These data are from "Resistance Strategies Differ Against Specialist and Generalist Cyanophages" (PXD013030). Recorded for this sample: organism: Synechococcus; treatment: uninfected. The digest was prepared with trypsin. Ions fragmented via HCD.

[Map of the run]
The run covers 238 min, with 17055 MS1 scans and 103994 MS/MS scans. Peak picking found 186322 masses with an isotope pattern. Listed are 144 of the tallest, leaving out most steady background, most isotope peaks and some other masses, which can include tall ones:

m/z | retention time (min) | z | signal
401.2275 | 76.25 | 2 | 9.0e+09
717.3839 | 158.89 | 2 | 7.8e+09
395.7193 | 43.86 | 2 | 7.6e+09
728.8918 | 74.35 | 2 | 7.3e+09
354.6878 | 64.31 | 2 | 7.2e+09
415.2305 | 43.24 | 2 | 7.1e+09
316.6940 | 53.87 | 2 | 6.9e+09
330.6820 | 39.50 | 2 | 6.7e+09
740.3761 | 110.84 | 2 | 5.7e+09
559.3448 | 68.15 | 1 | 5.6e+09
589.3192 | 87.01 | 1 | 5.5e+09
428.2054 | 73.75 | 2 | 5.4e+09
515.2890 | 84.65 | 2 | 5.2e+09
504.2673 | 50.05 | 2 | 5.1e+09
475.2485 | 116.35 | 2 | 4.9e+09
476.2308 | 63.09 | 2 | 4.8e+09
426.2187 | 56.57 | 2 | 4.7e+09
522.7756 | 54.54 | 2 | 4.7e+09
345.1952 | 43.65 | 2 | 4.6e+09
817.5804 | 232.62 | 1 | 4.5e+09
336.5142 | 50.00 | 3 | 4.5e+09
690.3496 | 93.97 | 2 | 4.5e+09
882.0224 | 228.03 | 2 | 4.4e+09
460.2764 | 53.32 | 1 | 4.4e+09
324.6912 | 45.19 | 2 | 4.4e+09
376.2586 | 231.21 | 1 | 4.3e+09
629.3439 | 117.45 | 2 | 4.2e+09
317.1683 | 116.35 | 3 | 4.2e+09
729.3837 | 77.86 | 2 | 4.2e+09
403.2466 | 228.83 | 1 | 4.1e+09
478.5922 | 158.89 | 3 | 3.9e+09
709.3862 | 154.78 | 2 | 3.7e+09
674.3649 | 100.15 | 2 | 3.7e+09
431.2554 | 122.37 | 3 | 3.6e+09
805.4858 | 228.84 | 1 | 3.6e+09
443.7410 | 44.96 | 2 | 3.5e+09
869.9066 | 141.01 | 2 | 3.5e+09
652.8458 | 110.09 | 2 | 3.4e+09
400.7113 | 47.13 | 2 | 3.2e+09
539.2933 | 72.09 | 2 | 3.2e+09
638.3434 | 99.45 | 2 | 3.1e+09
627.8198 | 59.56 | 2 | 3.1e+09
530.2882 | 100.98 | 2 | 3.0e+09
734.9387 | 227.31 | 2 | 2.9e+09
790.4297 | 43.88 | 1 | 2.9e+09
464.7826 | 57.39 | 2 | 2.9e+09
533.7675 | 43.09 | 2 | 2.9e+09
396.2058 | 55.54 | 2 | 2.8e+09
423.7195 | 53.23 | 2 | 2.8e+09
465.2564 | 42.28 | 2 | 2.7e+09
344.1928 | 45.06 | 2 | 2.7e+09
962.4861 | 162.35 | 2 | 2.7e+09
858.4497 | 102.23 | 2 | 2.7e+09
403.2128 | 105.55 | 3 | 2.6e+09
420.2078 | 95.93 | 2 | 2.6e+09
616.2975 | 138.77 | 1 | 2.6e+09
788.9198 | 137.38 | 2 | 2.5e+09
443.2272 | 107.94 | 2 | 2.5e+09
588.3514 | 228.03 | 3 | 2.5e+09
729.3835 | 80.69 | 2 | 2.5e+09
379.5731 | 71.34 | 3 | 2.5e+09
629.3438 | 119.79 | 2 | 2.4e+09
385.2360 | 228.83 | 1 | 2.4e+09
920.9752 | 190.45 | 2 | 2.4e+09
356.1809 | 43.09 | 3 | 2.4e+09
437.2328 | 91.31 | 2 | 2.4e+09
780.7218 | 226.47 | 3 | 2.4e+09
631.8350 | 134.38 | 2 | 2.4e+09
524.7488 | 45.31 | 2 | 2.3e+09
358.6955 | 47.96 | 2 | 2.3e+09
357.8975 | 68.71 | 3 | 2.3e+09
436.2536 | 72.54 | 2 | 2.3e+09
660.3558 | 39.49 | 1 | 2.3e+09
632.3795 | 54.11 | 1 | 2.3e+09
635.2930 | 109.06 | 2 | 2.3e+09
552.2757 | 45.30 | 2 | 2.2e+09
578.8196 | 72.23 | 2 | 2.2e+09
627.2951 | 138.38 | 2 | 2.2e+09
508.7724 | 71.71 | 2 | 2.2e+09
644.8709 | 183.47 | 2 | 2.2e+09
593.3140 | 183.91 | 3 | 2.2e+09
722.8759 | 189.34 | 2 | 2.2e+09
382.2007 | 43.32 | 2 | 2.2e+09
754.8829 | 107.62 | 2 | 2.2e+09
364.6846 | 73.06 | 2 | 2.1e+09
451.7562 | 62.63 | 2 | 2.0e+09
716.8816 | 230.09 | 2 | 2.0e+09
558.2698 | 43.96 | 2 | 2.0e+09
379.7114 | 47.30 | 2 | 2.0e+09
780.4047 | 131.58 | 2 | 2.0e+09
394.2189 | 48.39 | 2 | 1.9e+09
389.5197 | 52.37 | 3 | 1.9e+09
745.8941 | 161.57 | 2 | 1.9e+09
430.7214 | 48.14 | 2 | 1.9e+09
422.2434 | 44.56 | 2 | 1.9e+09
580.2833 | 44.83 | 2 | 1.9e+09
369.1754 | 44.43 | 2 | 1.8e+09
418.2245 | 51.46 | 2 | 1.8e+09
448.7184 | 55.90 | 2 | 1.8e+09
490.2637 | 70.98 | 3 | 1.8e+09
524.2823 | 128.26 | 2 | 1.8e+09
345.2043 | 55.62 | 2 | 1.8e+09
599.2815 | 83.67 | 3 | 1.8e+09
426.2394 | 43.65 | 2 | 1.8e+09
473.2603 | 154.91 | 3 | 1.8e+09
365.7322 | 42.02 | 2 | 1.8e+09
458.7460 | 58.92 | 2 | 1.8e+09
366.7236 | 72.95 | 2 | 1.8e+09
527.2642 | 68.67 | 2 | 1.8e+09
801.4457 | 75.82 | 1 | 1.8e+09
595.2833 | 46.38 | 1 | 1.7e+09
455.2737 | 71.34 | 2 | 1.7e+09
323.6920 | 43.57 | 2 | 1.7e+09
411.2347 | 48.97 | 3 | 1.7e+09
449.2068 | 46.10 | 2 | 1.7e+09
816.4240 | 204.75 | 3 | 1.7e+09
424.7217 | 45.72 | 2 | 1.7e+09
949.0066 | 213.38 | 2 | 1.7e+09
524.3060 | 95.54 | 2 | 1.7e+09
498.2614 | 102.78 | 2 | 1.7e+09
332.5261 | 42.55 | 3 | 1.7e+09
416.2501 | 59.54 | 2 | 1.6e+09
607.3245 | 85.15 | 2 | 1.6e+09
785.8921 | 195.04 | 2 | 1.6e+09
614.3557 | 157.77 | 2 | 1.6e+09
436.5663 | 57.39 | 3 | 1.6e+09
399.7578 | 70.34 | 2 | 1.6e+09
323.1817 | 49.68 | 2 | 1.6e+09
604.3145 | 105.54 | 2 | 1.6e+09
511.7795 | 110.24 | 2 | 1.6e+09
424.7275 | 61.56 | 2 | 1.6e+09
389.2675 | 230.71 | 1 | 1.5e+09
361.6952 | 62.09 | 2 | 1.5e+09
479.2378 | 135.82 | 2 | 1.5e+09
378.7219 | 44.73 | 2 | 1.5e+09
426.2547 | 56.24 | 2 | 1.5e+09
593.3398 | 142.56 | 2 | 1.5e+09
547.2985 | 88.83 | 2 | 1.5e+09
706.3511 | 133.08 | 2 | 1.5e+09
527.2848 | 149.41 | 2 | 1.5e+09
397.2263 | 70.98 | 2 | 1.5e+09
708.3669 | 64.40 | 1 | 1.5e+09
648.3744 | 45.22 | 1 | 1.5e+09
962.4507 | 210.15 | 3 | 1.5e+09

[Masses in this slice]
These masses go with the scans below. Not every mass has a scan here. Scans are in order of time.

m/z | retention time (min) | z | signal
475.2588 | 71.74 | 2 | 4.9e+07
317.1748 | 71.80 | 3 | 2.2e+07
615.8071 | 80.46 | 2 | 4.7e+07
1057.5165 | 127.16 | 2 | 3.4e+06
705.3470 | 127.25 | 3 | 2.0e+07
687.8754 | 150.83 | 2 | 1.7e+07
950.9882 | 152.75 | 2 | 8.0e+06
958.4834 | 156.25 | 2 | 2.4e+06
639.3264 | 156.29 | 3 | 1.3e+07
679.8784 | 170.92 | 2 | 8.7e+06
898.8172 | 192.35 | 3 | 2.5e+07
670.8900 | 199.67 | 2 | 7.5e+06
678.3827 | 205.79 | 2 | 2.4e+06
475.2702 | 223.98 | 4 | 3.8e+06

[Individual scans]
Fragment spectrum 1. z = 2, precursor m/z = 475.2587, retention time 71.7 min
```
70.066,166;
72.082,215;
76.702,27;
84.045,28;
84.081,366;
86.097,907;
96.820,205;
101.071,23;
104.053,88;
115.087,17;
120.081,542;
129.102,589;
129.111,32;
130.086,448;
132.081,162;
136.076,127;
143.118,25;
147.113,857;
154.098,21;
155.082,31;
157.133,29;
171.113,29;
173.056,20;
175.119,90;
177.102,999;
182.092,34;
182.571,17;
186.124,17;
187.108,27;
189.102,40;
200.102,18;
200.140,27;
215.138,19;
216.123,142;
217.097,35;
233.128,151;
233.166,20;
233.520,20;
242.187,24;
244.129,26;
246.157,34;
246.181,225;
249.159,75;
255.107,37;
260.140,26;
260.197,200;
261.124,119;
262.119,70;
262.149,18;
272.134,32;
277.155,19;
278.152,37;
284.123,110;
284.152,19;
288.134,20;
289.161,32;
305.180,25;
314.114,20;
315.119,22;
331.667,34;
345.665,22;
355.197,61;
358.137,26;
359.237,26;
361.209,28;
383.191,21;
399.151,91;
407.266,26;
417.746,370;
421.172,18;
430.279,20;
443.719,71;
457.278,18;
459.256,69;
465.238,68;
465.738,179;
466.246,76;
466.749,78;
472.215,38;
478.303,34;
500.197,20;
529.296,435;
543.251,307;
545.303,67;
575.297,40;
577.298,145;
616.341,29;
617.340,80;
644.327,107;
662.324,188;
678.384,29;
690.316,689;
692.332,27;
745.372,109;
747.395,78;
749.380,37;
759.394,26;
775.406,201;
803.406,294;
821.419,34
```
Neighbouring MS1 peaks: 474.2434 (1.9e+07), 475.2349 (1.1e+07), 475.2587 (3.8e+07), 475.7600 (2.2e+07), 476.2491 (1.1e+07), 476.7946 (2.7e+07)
Annotation:
147.113 → y1 +K
260.197 → y2 +L
407.266 → y3 +F
478.303 → y4 +A
678.384 → y6 +AE
417.746 → y7^2 +R
272.134 → b2 +DR
472.215 → b4 +AE
543.251 → b5 +A
690.316 → b6 +F
345.665 → b6^2
803.406 → b7 +L
129.102 → y1-H2O
130.086 → y1-NH3
242.187 → y2-H2O
255.107 → b2-NH3
662.324 → a6
775.406 → a7
466.749 → precursor-NH3^2
84.045 → imm. E-H2O
84.081 → imm. K-NH3
86.097 → imm. L/I
120.081 → imm. F
Top hit: DRAEAFLK [very strong, 99%]
Probable second peptide in the scan: QAMADALAR/2 at m/z 473.74, with y1 175.119, b2 200.102, y2 246.157, y3 359.237, y4 430.279, y5 545.303, y6 616.341

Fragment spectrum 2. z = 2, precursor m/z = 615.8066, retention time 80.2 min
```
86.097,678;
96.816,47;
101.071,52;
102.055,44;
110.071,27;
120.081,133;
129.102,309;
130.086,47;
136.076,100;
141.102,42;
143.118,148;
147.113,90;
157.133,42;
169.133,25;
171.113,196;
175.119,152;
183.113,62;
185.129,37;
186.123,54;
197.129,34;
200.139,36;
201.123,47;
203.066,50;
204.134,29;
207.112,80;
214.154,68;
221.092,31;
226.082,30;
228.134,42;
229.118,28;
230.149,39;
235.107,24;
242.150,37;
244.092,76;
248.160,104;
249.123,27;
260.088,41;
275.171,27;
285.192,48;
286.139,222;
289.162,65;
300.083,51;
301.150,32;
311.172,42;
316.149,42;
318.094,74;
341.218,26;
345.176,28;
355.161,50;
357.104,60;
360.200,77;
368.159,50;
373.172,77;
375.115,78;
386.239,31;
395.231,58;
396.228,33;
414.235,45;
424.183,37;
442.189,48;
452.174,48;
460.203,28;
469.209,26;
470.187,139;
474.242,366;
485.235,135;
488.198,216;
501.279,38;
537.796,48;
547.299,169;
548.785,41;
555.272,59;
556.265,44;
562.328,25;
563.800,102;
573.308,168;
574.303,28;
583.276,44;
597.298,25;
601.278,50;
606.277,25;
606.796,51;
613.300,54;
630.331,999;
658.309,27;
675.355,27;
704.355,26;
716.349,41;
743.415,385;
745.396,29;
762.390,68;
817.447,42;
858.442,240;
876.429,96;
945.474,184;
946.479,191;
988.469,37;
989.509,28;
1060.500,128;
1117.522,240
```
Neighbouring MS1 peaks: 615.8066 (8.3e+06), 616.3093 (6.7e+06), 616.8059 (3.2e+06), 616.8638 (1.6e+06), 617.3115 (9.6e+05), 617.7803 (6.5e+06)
Annotation:
175.119 → y1 +R
289.162 → y2 +N
360.200 → y3 +A
474.242 → y4 +N
573.308 → y5 +V
630.331 → y6 +G
743.415 → y7 +L
858.442 → y8 +D
945.474 → y9 +S
1060.500 → y10 +D
1117.522 → y11 +G
171.113 → b2 +LG
286.139 → b3 +D
373.172 → b4 +S
488.198 → b5 +D
601.278 → b6 +L
658.309 → b7 +G
613.300 → y6-NH3
355.161 → b4-H2O
470.187 → b5-H2O
583.276 → b6-H2O
143.118 → a2
345.176 → a4
460.203 → a5
606.796 → precursor-H2O^2
201.123 → internal DL-CO
203.066 → internal DS
229.118 → internal DL
260.088 → internal GDS
300.083 → internal DSD-H2O
316.149 → internal SDL
318.094 → internal DSD
375.115 → internal GDSD
86.097 → imm. L/I
946.479 → y9 M+1
Top hit: LGDSDLGVNANR [very strong, 99%]

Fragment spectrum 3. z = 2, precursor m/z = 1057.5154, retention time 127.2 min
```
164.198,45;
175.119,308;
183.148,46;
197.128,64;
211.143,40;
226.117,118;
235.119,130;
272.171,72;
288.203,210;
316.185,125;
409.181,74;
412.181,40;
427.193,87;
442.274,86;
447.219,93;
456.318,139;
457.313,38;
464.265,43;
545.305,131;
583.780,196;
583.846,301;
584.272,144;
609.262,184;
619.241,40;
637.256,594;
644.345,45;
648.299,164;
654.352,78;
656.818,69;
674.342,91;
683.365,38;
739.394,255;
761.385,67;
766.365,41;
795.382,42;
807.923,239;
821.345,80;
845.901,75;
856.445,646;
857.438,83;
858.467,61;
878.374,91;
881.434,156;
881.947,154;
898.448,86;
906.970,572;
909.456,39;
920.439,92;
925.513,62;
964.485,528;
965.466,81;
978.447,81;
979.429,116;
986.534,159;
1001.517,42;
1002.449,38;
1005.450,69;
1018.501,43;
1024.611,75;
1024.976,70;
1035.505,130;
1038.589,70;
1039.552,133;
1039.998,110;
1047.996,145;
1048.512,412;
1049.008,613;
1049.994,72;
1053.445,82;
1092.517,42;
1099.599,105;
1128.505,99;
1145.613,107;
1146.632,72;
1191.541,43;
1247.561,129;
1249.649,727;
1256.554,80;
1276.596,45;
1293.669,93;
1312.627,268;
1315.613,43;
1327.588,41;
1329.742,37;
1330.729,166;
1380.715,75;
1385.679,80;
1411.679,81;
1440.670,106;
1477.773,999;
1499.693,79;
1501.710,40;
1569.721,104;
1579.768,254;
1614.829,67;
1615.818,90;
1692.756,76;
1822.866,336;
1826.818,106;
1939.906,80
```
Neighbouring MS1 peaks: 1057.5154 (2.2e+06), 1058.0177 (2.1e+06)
Annotation:
175.119 → y1 +R
288.203 → y2 +I
545.305 → y4 +QE
674.342 → y5 +E
858.467 → y7 +AL
986.534 → y8 +Q
1099.599 → y9 +I
1293.669 → y11 +GH
1380.715 → y12 +S
1477.773 → y13 +P
739.394 → y13^2
1614.829 → y14 +H
807.923 → y14^2
856.445 → y15^2 +P
906.970 → y16^2 +T
964.485 → y17^2 +D
637.256 → b6
821.345 → b8 +PS
878.374 → b9 +G
1128.505 → b11 +HI
1256.554 → b12 +Q
1327.588 → b13 +A
1440.670 → b14 +L
1569.721 → b15 +E
1826.818 → b17 +QE
1939.906 → b18 +I
898.448 → y16-NH3^2
619.241 → b6-H2O
609.262 → a6
1048.512 → precursor-H2O^2
1049.008 → precursor-NH3^2
235.119 → internal PH
Top hit: ADDTPHPSGHIQALEQEIR [very strong, 99%]

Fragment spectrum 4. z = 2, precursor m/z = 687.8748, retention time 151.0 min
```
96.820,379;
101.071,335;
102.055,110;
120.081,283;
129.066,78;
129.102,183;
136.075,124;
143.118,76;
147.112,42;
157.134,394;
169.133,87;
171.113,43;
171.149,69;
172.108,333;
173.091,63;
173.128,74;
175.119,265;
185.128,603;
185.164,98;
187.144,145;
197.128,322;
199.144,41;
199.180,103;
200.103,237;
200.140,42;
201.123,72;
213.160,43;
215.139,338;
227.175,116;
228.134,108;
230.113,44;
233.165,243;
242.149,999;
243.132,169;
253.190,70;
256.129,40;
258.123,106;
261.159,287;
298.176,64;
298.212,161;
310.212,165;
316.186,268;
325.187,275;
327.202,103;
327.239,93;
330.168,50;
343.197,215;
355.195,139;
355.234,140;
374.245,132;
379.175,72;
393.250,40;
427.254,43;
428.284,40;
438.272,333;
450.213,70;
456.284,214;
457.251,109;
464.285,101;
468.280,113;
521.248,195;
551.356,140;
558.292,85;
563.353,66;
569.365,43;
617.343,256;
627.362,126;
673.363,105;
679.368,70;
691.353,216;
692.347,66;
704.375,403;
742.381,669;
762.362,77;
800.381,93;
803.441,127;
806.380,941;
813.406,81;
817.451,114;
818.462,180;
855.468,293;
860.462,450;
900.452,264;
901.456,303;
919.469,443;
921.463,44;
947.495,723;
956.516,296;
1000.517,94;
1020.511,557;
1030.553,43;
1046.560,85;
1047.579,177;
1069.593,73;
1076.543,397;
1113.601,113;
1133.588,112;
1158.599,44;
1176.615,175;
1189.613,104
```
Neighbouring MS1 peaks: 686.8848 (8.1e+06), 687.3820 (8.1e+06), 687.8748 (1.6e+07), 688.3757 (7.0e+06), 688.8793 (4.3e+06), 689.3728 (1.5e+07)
Annotation:
175.119 → y1 +R
379.175 → y3 +GM[Oxidation]
450.213 → y4 +A
521.248 → y5 +A
691.353 → y7 +GI
806.380 → y8 +N[Deamidated]
919.469 → y9 +L
1020.511 → y10 +T
1133.588 → y11 +L
129.066 → b2 +GA
242.149 → b3 +L
355.234 → b4 +L
456.284 → b5 +T
569.365 → b6 +L
457.251 → y5-CH4SO
742.381 → y8-CH4SO
855.468 → y9-CH4SO
956.516 → y10-CH4SO
1069.593 → y11-CH4SO
558.292 → y11-H2O^2
438.272 → b5-H2O
551.356 → b6-H2O
101.071 → a2
327.239 → a4
428.284 → a5
679.368 → precursor-NH3^2
200.103 → internal AAG
298.212 → internal ALL
330.168 → internal TLN[Deamidated]
Top hit: GALLTLN[Deamidated]GIAAGM[Oxidation]R [very strong, 99%]

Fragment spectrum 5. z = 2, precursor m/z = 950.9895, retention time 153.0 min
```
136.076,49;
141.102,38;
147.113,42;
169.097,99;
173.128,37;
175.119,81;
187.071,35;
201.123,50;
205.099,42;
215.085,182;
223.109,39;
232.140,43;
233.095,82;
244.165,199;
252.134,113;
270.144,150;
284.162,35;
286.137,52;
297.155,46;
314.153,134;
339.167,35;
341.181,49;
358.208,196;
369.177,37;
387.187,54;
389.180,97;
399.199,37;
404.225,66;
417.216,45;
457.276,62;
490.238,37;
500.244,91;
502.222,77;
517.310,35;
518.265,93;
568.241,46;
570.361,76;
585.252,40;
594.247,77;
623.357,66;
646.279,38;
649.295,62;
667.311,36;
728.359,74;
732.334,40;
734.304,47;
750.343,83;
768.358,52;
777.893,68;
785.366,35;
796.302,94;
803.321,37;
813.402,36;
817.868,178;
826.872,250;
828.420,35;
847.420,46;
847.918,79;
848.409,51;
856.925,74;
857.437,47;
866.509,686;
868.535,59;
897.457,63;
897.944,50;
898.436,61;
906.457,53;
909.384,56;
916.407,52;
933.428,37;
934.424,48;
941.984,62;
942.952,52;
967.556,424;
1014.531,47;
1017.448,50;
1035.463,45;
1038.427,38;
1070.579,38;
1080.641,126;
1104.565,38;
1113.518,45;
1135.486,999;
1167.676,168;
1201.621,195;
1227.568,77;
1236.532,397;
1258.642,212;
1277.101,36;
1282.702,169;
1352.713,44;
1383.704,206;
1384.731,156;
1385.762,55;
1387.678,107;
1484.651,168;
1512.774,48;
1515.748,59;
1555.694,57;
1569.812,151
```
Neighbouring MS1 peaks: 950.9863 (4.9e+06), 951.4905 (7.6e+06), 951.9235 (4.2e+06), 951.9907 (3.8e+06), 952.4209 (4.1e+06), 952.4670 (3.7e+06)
Annotation:
147.113 → y1 +K
244.165 → y2 +P
358.208 → y3 +N
457.276 → y4 +V
570.361 → y5 +L
866.509 → y8 +PAQ
967.556 → y9 +T
1080.641 → y10 +L
1167.676 → y11 +S
1282.702 → y12 +D
1569.812 → y15 +GET
233.095 → b2 +MT
734.304 → b7
934.424 → b9 +SL
1035.463 → b10 +T
341.181 → y3-NH3
215.085 → b2-H2O
314.153 → b3-H2O
803.321 → b8-H2O
916.407 → b9-H2O
1017.448 → b10-H2O
205.099 → a2
941.984 → precursor-H2O^2
252.134 → internal TPA-H2O
270.144 → internal TPA
286.137 → internal VGE
297.155 → internal PAQ
387.187 → internal TVGE
Top hit: MTVGETDSLTPAQLVNPK [very strong, 99%]

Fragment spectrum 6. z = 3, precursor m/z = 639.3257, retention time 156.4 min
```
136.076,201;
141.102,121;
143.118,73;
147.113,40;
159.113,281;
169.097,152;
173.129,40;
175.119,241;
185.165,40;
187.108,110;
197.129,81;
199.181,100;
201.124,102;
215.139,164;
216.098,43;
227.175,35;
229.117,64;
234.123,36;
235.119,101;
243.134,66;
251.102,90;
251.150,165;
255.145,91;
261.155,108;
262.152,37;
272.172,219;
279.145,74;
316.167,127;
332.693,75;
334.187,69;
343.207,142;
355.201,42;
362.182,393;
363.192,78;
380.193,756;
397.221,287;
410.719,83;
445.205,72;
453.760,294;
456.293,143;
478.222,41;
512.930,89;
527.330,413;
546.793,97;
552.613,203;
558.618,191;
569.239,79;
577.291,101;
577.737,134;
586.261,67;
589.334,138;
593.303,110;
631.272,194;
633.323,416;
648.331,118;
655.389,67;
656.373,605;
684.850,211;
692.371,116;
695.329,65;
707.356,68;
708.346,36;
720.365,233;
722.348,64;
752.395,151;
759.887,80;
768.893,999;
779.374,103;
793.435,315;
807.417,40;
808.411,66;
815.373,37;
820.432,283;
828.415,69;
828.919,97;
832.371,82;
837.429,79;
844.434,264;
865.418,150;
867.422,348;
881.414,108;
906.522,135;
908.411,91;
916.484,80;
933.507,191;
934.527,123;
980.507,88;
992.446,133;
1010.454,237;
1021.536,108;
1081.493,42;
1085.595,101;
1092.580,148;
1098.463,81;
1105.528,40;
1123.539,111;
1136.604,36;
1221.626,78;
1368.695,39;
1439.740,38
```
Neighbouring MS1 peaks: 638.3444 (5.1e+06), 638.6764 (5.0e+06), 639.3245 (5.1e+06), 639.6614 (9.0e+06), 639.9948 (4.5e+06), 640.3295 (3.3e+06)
Annotation:
175.119 → y1 +R
272.172 → y2 +P
343.207 → y3 +A
456.293 → y4 +L
527.330 → y5 +A
656.373 → y6 +E
793.435 → y7 +H
397.221 → y7^2
906.522 → y8 +L
453.760 → y8^2
1021.536 → y9 +D
1092.580 → y10 +A
546.793 → y10^2
1221.626 → y11 +E
1368.695 → y12 +F
684.850 → y12^2
1439.740 → y13 +A
720.365 → y13^2
768.893 → y14^2 +P
512.930 → y14^3
837.429 → y15^2 +H
558.618 → y15^3
243.134 → b2 +EI
380.193 → b3 +H
1010.454 → b9
1123.539 → b10 +L
695.329 → b12^2 +HE
255.145 → y2-NH3
759.887 → y14-H2O^2
828.415 → y15-H2O^2
828.919 → y15-NH3^2
362.182 → b3-H2O
992.446 → b9-H2O
1105.528 → b10-H2O
215.139 → a2
633.323 → precursor-H2O^3
141.102 → internal PA-CO
169.097 → internal PA
201.124 → internal DL-CO
229.117 → internal DL
235.119 → internal HP
251.150 → internal IH
316.167 → internal PAF
445.205 → internal PAFE
631.272 → internal PAFEAD
Top hit: EIHPAFEADLHEALAPR [very strong, 99%]
Probable second peptide in the scan: LLDHNVQLLDYSQLNK/3 at m/z 638.34, with y1 147.113, b2 227.175, y2 261.155, y5 589.334, b5 593.303, b6 692.371, y6 752.395, b7 820.432, y7 867.422, y8 980.507

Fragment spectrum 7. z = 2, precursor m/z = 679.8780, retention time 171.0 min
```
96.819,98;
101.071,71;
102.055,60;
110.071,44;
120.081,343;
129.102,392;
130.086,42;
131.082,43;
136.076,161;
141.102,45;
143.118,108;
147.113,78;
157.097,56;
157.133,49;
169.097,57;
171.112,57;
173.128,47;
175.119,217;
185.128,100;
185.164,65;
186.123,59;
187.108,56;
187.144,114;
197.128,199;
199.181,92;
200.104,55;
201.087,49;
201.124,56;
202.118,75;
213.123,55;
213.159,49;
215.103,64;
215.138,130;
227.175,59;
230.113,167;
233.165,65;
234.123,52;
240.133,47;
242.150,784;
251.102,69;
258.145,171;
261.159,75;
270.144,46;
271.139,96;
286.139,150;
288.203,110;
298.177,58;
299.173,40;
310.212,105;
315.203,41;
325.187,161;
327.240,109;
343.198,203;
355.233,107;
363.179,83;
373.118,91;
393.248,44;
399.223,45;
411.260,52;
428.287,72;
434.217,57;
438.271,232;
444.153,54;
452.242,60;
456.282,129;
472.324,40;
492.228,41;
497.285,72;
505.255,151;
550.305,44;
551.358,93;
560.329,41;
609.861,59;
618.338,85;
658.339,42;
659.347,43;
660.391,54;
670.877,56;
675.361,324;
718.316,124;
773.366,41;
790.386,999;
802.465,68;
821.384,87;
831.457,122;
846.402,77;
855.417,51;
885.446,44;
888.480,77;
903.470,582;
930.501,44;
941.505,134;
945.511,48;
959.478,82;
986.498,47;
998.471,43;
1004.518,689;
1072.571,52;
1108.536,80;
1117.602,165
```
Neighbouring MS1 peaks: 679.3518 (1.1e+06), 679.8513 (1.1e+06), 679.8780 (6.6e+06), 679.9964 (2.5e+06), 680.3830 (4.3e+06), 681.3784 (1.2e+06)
Compared with scan 4, the neutral mass is about 15.99 Da lighter. Recurring here: scan 4's b3, b4, b5 and y1. Shifted by that mass: scan 4's y3 to 363.179, y4 to 434.217, y5 to 505.255, y7 to 675.361, y8 to 790.386.
Annotation:
175.119 → y1 +R
363.179 → y3 +GM
434.217 → y4 +A
505.255 → y5 +A
618.338 → y6 +I
675.361 → y7 +G
790.386 → y8 +N[Deamidated]
903.470 → y9 +L
452.242 → y9^2
1004.518 → y10 +T
1117.602 → y11 +L
242.150 → b3 +GAL
355.233 → b4 +L
456.282 → b5 +T
658.339 → y7-NH3
773.366 → y8-NH3
986.498 → y10-H2O
438.271 → b5-H2O
551.358 → b6-H2O
101.071 → a2
327.240 → a4
428.287 → a5
670.877 → precursor-H2O^2
143.118 → internal GI-CO
157.133 → internal AL-CO
171.112 → internal GI
185.128 → internal AL
187.144 → internal LT-CO
197.128 → internal LT-H2O
199.181 → internal LL-CO
200.104 → internal AAG
215.138 → internal LT
227.175 → internal LL
286.139 → internal LN[Deamidated]G
399.223 → internal LN[Deamidated]GI
Top hit: GALLTLN[Deamidated]GIAAGMR [very strong, 99%]

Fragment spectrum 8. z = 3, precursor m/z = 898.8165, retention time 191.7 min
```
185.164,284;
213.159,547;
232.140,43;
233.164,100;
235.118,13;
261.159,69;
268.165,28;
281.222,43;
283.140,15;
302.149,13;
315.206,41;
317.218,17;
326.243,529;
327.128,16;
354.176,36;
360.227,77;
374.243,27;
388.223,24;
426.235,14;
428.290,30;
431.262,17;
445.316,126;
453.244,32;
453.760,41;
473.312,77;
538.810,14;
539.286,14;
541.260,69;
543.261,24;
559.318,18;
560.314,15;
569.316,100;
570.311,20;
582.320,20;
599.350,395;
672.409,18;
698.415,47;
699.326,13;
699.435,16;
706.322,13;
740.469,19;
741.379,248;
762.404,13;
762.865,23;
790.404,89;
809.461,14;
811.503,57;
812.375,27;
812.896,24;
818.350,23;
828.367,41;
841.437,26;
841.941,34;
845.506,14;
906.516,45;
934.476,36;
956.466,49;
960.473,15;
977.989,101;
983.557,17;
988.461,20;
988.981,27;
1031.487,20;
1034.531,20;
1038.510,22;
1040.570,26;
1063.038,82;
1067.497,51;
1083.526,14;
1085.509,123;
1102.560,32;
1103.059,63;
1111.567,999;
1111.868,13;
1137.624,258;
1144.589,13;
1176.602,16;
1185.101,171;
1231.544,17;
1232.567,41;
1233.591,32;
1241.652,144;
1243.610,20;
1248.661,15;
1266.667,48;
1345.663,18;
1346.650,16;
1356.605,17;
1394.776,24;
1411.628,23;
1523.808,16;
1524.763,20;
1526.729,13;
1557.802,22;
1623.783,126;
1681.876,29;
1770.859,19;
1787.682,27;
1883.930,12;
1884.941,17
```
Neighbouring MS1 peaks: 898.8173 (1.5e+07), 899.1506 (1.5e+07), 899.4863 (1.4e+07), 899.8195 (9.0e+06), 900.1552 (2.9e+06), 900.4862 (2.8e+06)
Annotation:
317.218 → y3 +AVK
431.262 → y4 +N
599.350 → y6 +PA
698.415 → y7 +V
811.503 → y8 +L
983.557 → y10 +GD
1040.570 → y11 +G
1137.624 → y12 +P
569.316 → y12^2
1266.667 → y13 +E
1523.808 → y15 +EK
762.404 → y15^2
1681.876 → y17 +SA
841.437 → y17^2
934.476 → y19^2 +AD
977.989 → y20^2 +S
1034.531 → y21^2 +L
1063.038 → y22^2 +G
1111.567 → y23^2 +P
1185.101 → y24^2 +F
790.404 → y24^3
1241.652 → y25^2 +L
213.159 → b2 +LV
326.243 → b3 +L
473.312 → b4 +F
740.469 → b7 +PGL
1557.802 → b15
1883.930 → b19
582.320 → y6-NH3
560.314 → y12-H2O^2
1248.661 → y13-H2O
1102.560 → y23-H2O^2
1103.059 → y23-NH3^2
185.164 → a2
445.316 → a4
233.164 → internal LF-CO
261.159 → internal LF
268.165 → internal PGL
283.140 → internal PAN
302.149 → internal FPG
327.128 → internal PGGD
354.176 → internal PANA
360.227 → internal VLF
426.235 → internal PGLSA
453.244 → internal PANAV
539.286 → internal PGGDLV
541.260 → internal PGLSAD
841.941 → y17^2 M+1
1884.941 → b19 M+1
Top hit: LVLFPGLSADSAEKEPGGDLVPANAVK [very strong, 99%]

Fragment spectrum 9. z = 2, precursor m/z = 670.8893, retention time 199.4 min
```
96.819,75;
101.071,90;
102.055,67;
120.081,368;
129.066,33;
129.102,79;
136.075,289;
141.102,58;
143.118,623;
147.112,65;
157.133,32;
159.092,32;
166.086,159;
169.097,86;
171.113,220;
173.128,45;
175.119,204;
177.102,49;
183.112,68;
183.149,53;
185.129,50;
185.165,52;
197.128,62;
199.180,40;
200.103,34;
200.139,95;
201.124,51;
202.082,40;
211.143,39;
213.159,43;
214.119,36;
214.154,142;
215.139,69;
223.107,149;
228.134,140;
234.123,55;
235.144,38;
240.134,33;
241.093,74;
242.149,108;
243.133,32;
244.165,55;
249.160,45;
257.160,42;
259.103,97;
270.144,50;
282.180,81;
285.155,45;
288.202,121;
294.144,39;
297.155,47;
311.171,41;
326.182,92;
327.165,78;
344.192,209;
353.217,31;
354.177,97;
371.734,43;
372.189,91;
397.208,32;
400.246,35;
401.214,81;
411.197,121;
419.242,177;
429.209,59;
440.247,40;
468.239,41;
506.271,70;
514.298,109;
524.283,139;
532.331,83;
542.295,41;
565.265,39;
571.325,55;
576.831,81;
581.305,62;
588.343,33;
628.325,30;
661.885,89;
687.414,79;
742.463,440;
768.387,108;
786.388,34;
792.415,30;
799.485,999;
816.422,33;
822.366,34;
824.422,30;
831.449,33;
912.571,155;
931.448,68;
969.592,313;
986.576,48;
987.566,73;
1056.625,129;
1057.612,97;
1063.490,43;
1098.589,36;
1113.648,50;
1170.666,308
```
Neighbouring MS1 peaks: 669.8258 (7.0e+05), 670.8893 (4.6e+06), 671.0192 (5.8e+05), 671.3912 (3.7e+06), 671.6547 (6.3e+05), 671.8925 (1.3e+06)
Annotation:
175.119 → y1 +R
288.202 → y2 +I
419.242 → y3 +M
532.331 → y4 +L
742.463 → y6 +PL
799.485 → y7 +G
400.246 → y7^2
912.571 → y8 +L
969.592 → y9 +G
1056.625 → y10 +S
1113.648 → y11 +G
1170.666 → y12 +G
171.113 → b2 +GI
228.134 → b3 +G
285.155 → b4 +G
372.189 → b5 +S
429.209 → b6 +G
542.295 → b7 +L
576.831 → y12-H2O^2
354.177 → b5-H2O
411.197 → b6-H2O
524.283 → b7-H2O
581.305 → b8-H2O
143.118 → a2
200.139 → a3
257.160 → a4
344.192 → a5
401.214 → a6
514.298 → a7
661.885 → precursor-H2O^2
183.149 → internal PL-CO
202.082 → internal GGS
211.143 → internal PL
259.103 → internal GGSG
Top hit: GIGGSGLGPLLMIR [very strong, 99%]

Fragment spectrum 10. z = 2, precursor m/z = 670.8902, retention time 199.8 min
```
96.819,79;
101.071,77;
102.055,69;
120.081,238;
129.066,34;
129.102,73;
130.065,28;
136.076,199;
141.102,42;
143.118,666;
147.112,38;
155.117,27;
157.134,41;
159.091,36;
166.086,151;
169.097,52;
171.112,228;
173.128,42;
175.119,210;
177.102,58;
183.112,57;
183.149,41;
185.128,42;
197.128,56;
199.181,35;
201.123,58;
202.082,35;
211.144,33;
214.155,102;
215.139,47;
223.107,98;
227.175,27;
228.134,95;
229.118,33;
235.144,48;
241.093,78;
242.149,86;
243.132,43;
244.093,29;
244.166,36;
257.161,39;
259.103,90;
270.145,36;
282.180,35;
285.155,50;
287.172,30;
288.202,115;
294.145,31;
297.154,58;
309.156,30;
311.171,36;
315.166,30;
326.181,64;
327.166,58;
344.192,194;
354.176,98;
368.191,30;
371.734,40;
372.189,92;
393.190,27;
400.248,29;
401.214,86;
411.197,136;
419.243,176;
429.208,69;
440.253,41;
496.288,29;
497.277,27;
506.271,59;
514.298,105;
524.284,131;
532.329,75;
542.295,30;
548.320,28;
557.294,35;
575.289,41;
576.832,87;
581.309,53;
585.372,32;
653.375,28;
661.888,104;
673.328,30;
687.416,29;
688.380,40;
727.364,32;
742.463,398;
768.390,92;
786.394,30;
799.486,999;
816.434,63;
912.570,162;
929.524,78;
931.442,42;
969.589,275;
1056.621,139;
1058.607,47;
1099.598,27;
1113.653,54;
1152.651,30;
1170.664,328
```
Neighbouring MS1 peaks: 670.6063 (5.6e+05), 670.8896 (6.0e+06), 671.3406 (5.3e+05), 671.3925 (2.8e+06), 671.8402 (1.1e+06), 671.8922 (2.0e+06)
The same precursor as scan 9 and at about the same time. Recurring here: that scan's y6, y7, y7^2, y8, y9, y10, y11 and y12.
Annotation:
175.119 → y1 +R
288.202 → y2 +I
419.243 → y3 +M
532.329 → y4 +L
742.463 → y6 +PL
799.486 → y7 +G
400.248 → y7^2
912.570 → y8 +L
969.589 → y9 +G
1056.621 → y10 +S
1113.653 → y11 +G
1170.664 → y12 +G
171.112 → b2 +GI
228.134 → b3 +G
285.155 → b4 +G
372.189 → b5 +S
429.208 → b6 +G
542.295 → b7 +L
548.320 → y11-H2O^2
1152.651 → y12-H2O
576.832 → y12-H2O^2
354.176 → b5-H2O
411.197 → b6-H2O
524.284 → b7-H2O
581.309 → b8-H2O
143.118 → a2
257.161 → a4
344.192 → a5
401.214 → a6
514.298 → a7
661.888 → precursor-H2O^2
183.149 → internal PL-CO
199.181 → internal LL-CO
202.082 → internal GGS
211.144 → internal PL
227.175 → internal LL
259.103 → internal GGSG
315.166 → internal IGGS
Top hit: GIGGSGLGPLLMIR [very strong, 99%]

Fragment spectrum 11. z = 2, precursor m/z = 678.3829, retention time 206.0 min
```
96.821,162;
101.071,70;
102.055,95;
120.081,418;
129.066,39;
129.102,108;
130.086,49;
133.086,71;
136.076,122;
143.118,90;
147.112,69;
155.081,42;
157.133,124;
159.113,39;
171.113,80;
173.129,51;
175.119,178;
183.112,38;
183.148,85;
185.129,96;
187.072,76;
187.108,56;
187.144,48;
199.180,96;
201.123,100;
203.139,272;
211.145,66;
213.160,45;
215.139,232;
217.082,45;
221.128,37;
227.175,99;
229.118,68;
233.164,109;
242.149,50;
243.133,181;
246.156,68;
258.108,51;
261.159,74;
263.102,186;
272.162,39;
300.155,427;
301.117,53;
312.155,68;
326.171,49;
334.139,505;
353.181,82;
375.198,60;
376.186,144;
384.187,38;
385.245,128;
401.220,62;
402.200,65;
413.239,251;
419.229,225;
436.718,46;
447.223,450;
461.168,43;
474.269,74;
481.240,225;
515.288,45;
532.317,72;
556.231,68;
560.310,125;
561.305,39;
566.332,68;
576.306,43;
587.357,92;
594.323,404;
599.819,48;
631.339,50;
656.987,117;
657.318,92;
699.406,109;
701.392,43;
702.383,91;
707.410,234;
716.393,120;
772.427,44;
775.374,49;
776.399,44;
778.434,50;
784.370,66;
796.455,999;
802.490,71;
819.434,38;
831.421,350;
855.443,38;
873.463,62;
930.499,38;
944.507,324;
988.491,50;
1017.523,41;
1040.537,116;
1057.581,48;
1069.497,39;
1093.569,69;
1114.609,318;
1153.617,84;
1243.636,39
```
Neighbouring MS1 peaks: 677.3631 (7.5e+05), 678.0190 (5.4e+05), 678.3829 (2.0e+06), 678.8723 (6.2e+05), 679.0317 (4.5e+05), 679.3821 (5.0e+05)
Annotation:
203.139 → y2 +LA
699.406 → y8
796.455 → y9 +P
263.102 → b2 +FD
334.139 → b3 +A
447.223 → b4 +I
560.310 → b5 +L
1040.537 → b11
1153.617 → b12 +I
185.129 → y2-H2O
419.229 → a4
242.149 → internal GAI
300.155 → internal DAI
353.181 → internal PPGT
384.187 → internal PGTGA
413.239 → internal DAIL
481.240 → internal PPGTGA
120.081 → imm. F
Top hit: FDAILPPGTGAILA [very strong, 99%]

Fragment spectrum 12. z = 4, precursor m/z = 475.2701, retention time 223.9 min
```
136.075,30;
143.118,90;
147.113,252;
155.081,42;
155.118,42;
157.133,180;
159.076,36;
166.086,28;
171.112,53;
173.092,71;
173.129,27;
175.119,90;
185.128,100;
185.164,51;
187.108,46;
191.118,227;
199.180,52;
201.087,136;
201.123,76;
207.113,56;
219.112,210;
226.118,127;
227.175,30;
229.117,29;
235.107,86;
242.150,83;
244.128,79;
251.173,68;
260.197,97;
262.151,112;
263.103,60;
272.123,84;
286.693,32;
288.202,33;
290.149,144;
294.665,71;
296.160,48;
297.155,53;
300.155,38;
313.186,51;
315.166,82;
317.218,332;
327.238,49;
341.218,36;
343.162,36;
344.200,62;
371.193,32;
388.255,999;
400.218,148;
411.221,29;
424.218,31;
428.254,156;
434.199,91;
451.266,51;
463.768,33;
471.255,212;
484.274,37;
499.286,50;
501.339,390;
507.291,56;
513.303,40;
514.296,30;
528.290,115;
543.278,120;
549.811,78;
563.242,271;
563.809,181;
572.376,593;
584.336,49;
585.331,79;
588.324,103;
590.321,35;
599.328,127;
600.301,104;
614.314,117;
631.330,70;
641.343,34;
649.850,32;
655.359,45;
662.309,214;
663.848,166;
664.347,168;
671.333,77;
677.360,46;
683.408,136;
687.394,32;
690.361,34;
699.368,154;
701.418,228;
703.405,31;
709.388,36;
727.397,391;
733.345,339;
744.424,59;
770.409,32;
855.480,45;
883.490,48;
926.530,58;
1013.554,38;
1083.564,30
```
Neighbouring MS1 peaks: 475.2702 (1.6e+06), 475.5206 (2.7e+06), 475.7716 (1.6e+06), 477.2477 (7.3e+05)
Annotation:
147.113 → y1 +K
260.197 → y2 +L
317.218 → y3 +G
388.255 → y4 +A
501.339 → y5 +I
251.173 → y5^2
572.376 → y6 +A
286.693 → y6^2
701.418 → y7 +E
244.128 → b2 +DK
315.166 → b3 +A
428.254 → b4 +L
543.278 → b5 +D
614.314 → b6 +A
727.397 → b7 +I
926.530 → b9 +KA
463.768 → b9^2
528.290 → b10^2 +E
563.809 → b11^2 +A
599.328 → b12^2 +A
663.848 → b13^2 +E
699.368 → b14^2 +A
683.408 → y7-H2O
226.118 → b2-H2O
297.155 → b3-H2O
411.221 → b4-NH3
709.388 → b7-H2O
590.321 → b12-H2O^2
690.361 → b14-H2O^2
143.118 → internal GL-CO
157.133 → internal AL-CO
171.112 → internal GL
173.092 → internal AE-CO
185.128 → internal AL
201.087 → internal AE
201.123 → internal LD-CO
229.117 → internal LD
242.150 → internal IAG
272.123 → internal AEA
300.155 → internal ALD
313.186 → internal AIAG
343.162 → internal AEAA
371.193 → internal ALDA
400.218 → internal KAEA
664.347 → b13^2 M+1
Top hit: DKALDAIKAEAAEAIAGLK [very strong, 99%]

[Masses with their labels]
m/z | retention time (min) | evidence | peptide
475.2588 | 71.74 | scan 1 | DRAEAFLK
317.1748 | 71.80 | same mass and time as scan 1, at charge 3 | DRAEAFLK
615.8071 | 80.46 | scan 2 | LGDSDLGVNANR
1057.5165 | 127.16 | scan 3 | ADDTPHPSGHIQALEQEIR
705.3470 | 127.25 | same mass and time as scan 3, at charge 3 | ADDTPHPSGHIQALEQEIR
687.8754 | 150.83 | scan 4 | GALLTLN[Deamidated]GIAAGM[Oxidation]R
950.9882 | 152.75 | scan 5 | MTVGETDSLTPAQLVNPK
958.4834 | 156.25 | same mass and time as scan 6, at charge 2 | EIHPAFEADLHEALAPR
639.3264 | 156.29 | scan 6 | EIHPAFEADLHEALAPR
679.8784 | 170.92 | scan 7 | GALLTLN[Deamidated]GIAAGMR
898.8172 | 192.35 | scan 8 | LVLFPGLSADSAEKEPGGDLVPANAVK
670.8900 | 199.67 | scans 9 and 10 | GIGGSGLGPLLMIR
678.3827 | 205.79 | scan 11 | FDAILPPGTGAILA
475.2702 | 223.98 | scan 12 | DKALDAIKAEAAEAIAGLK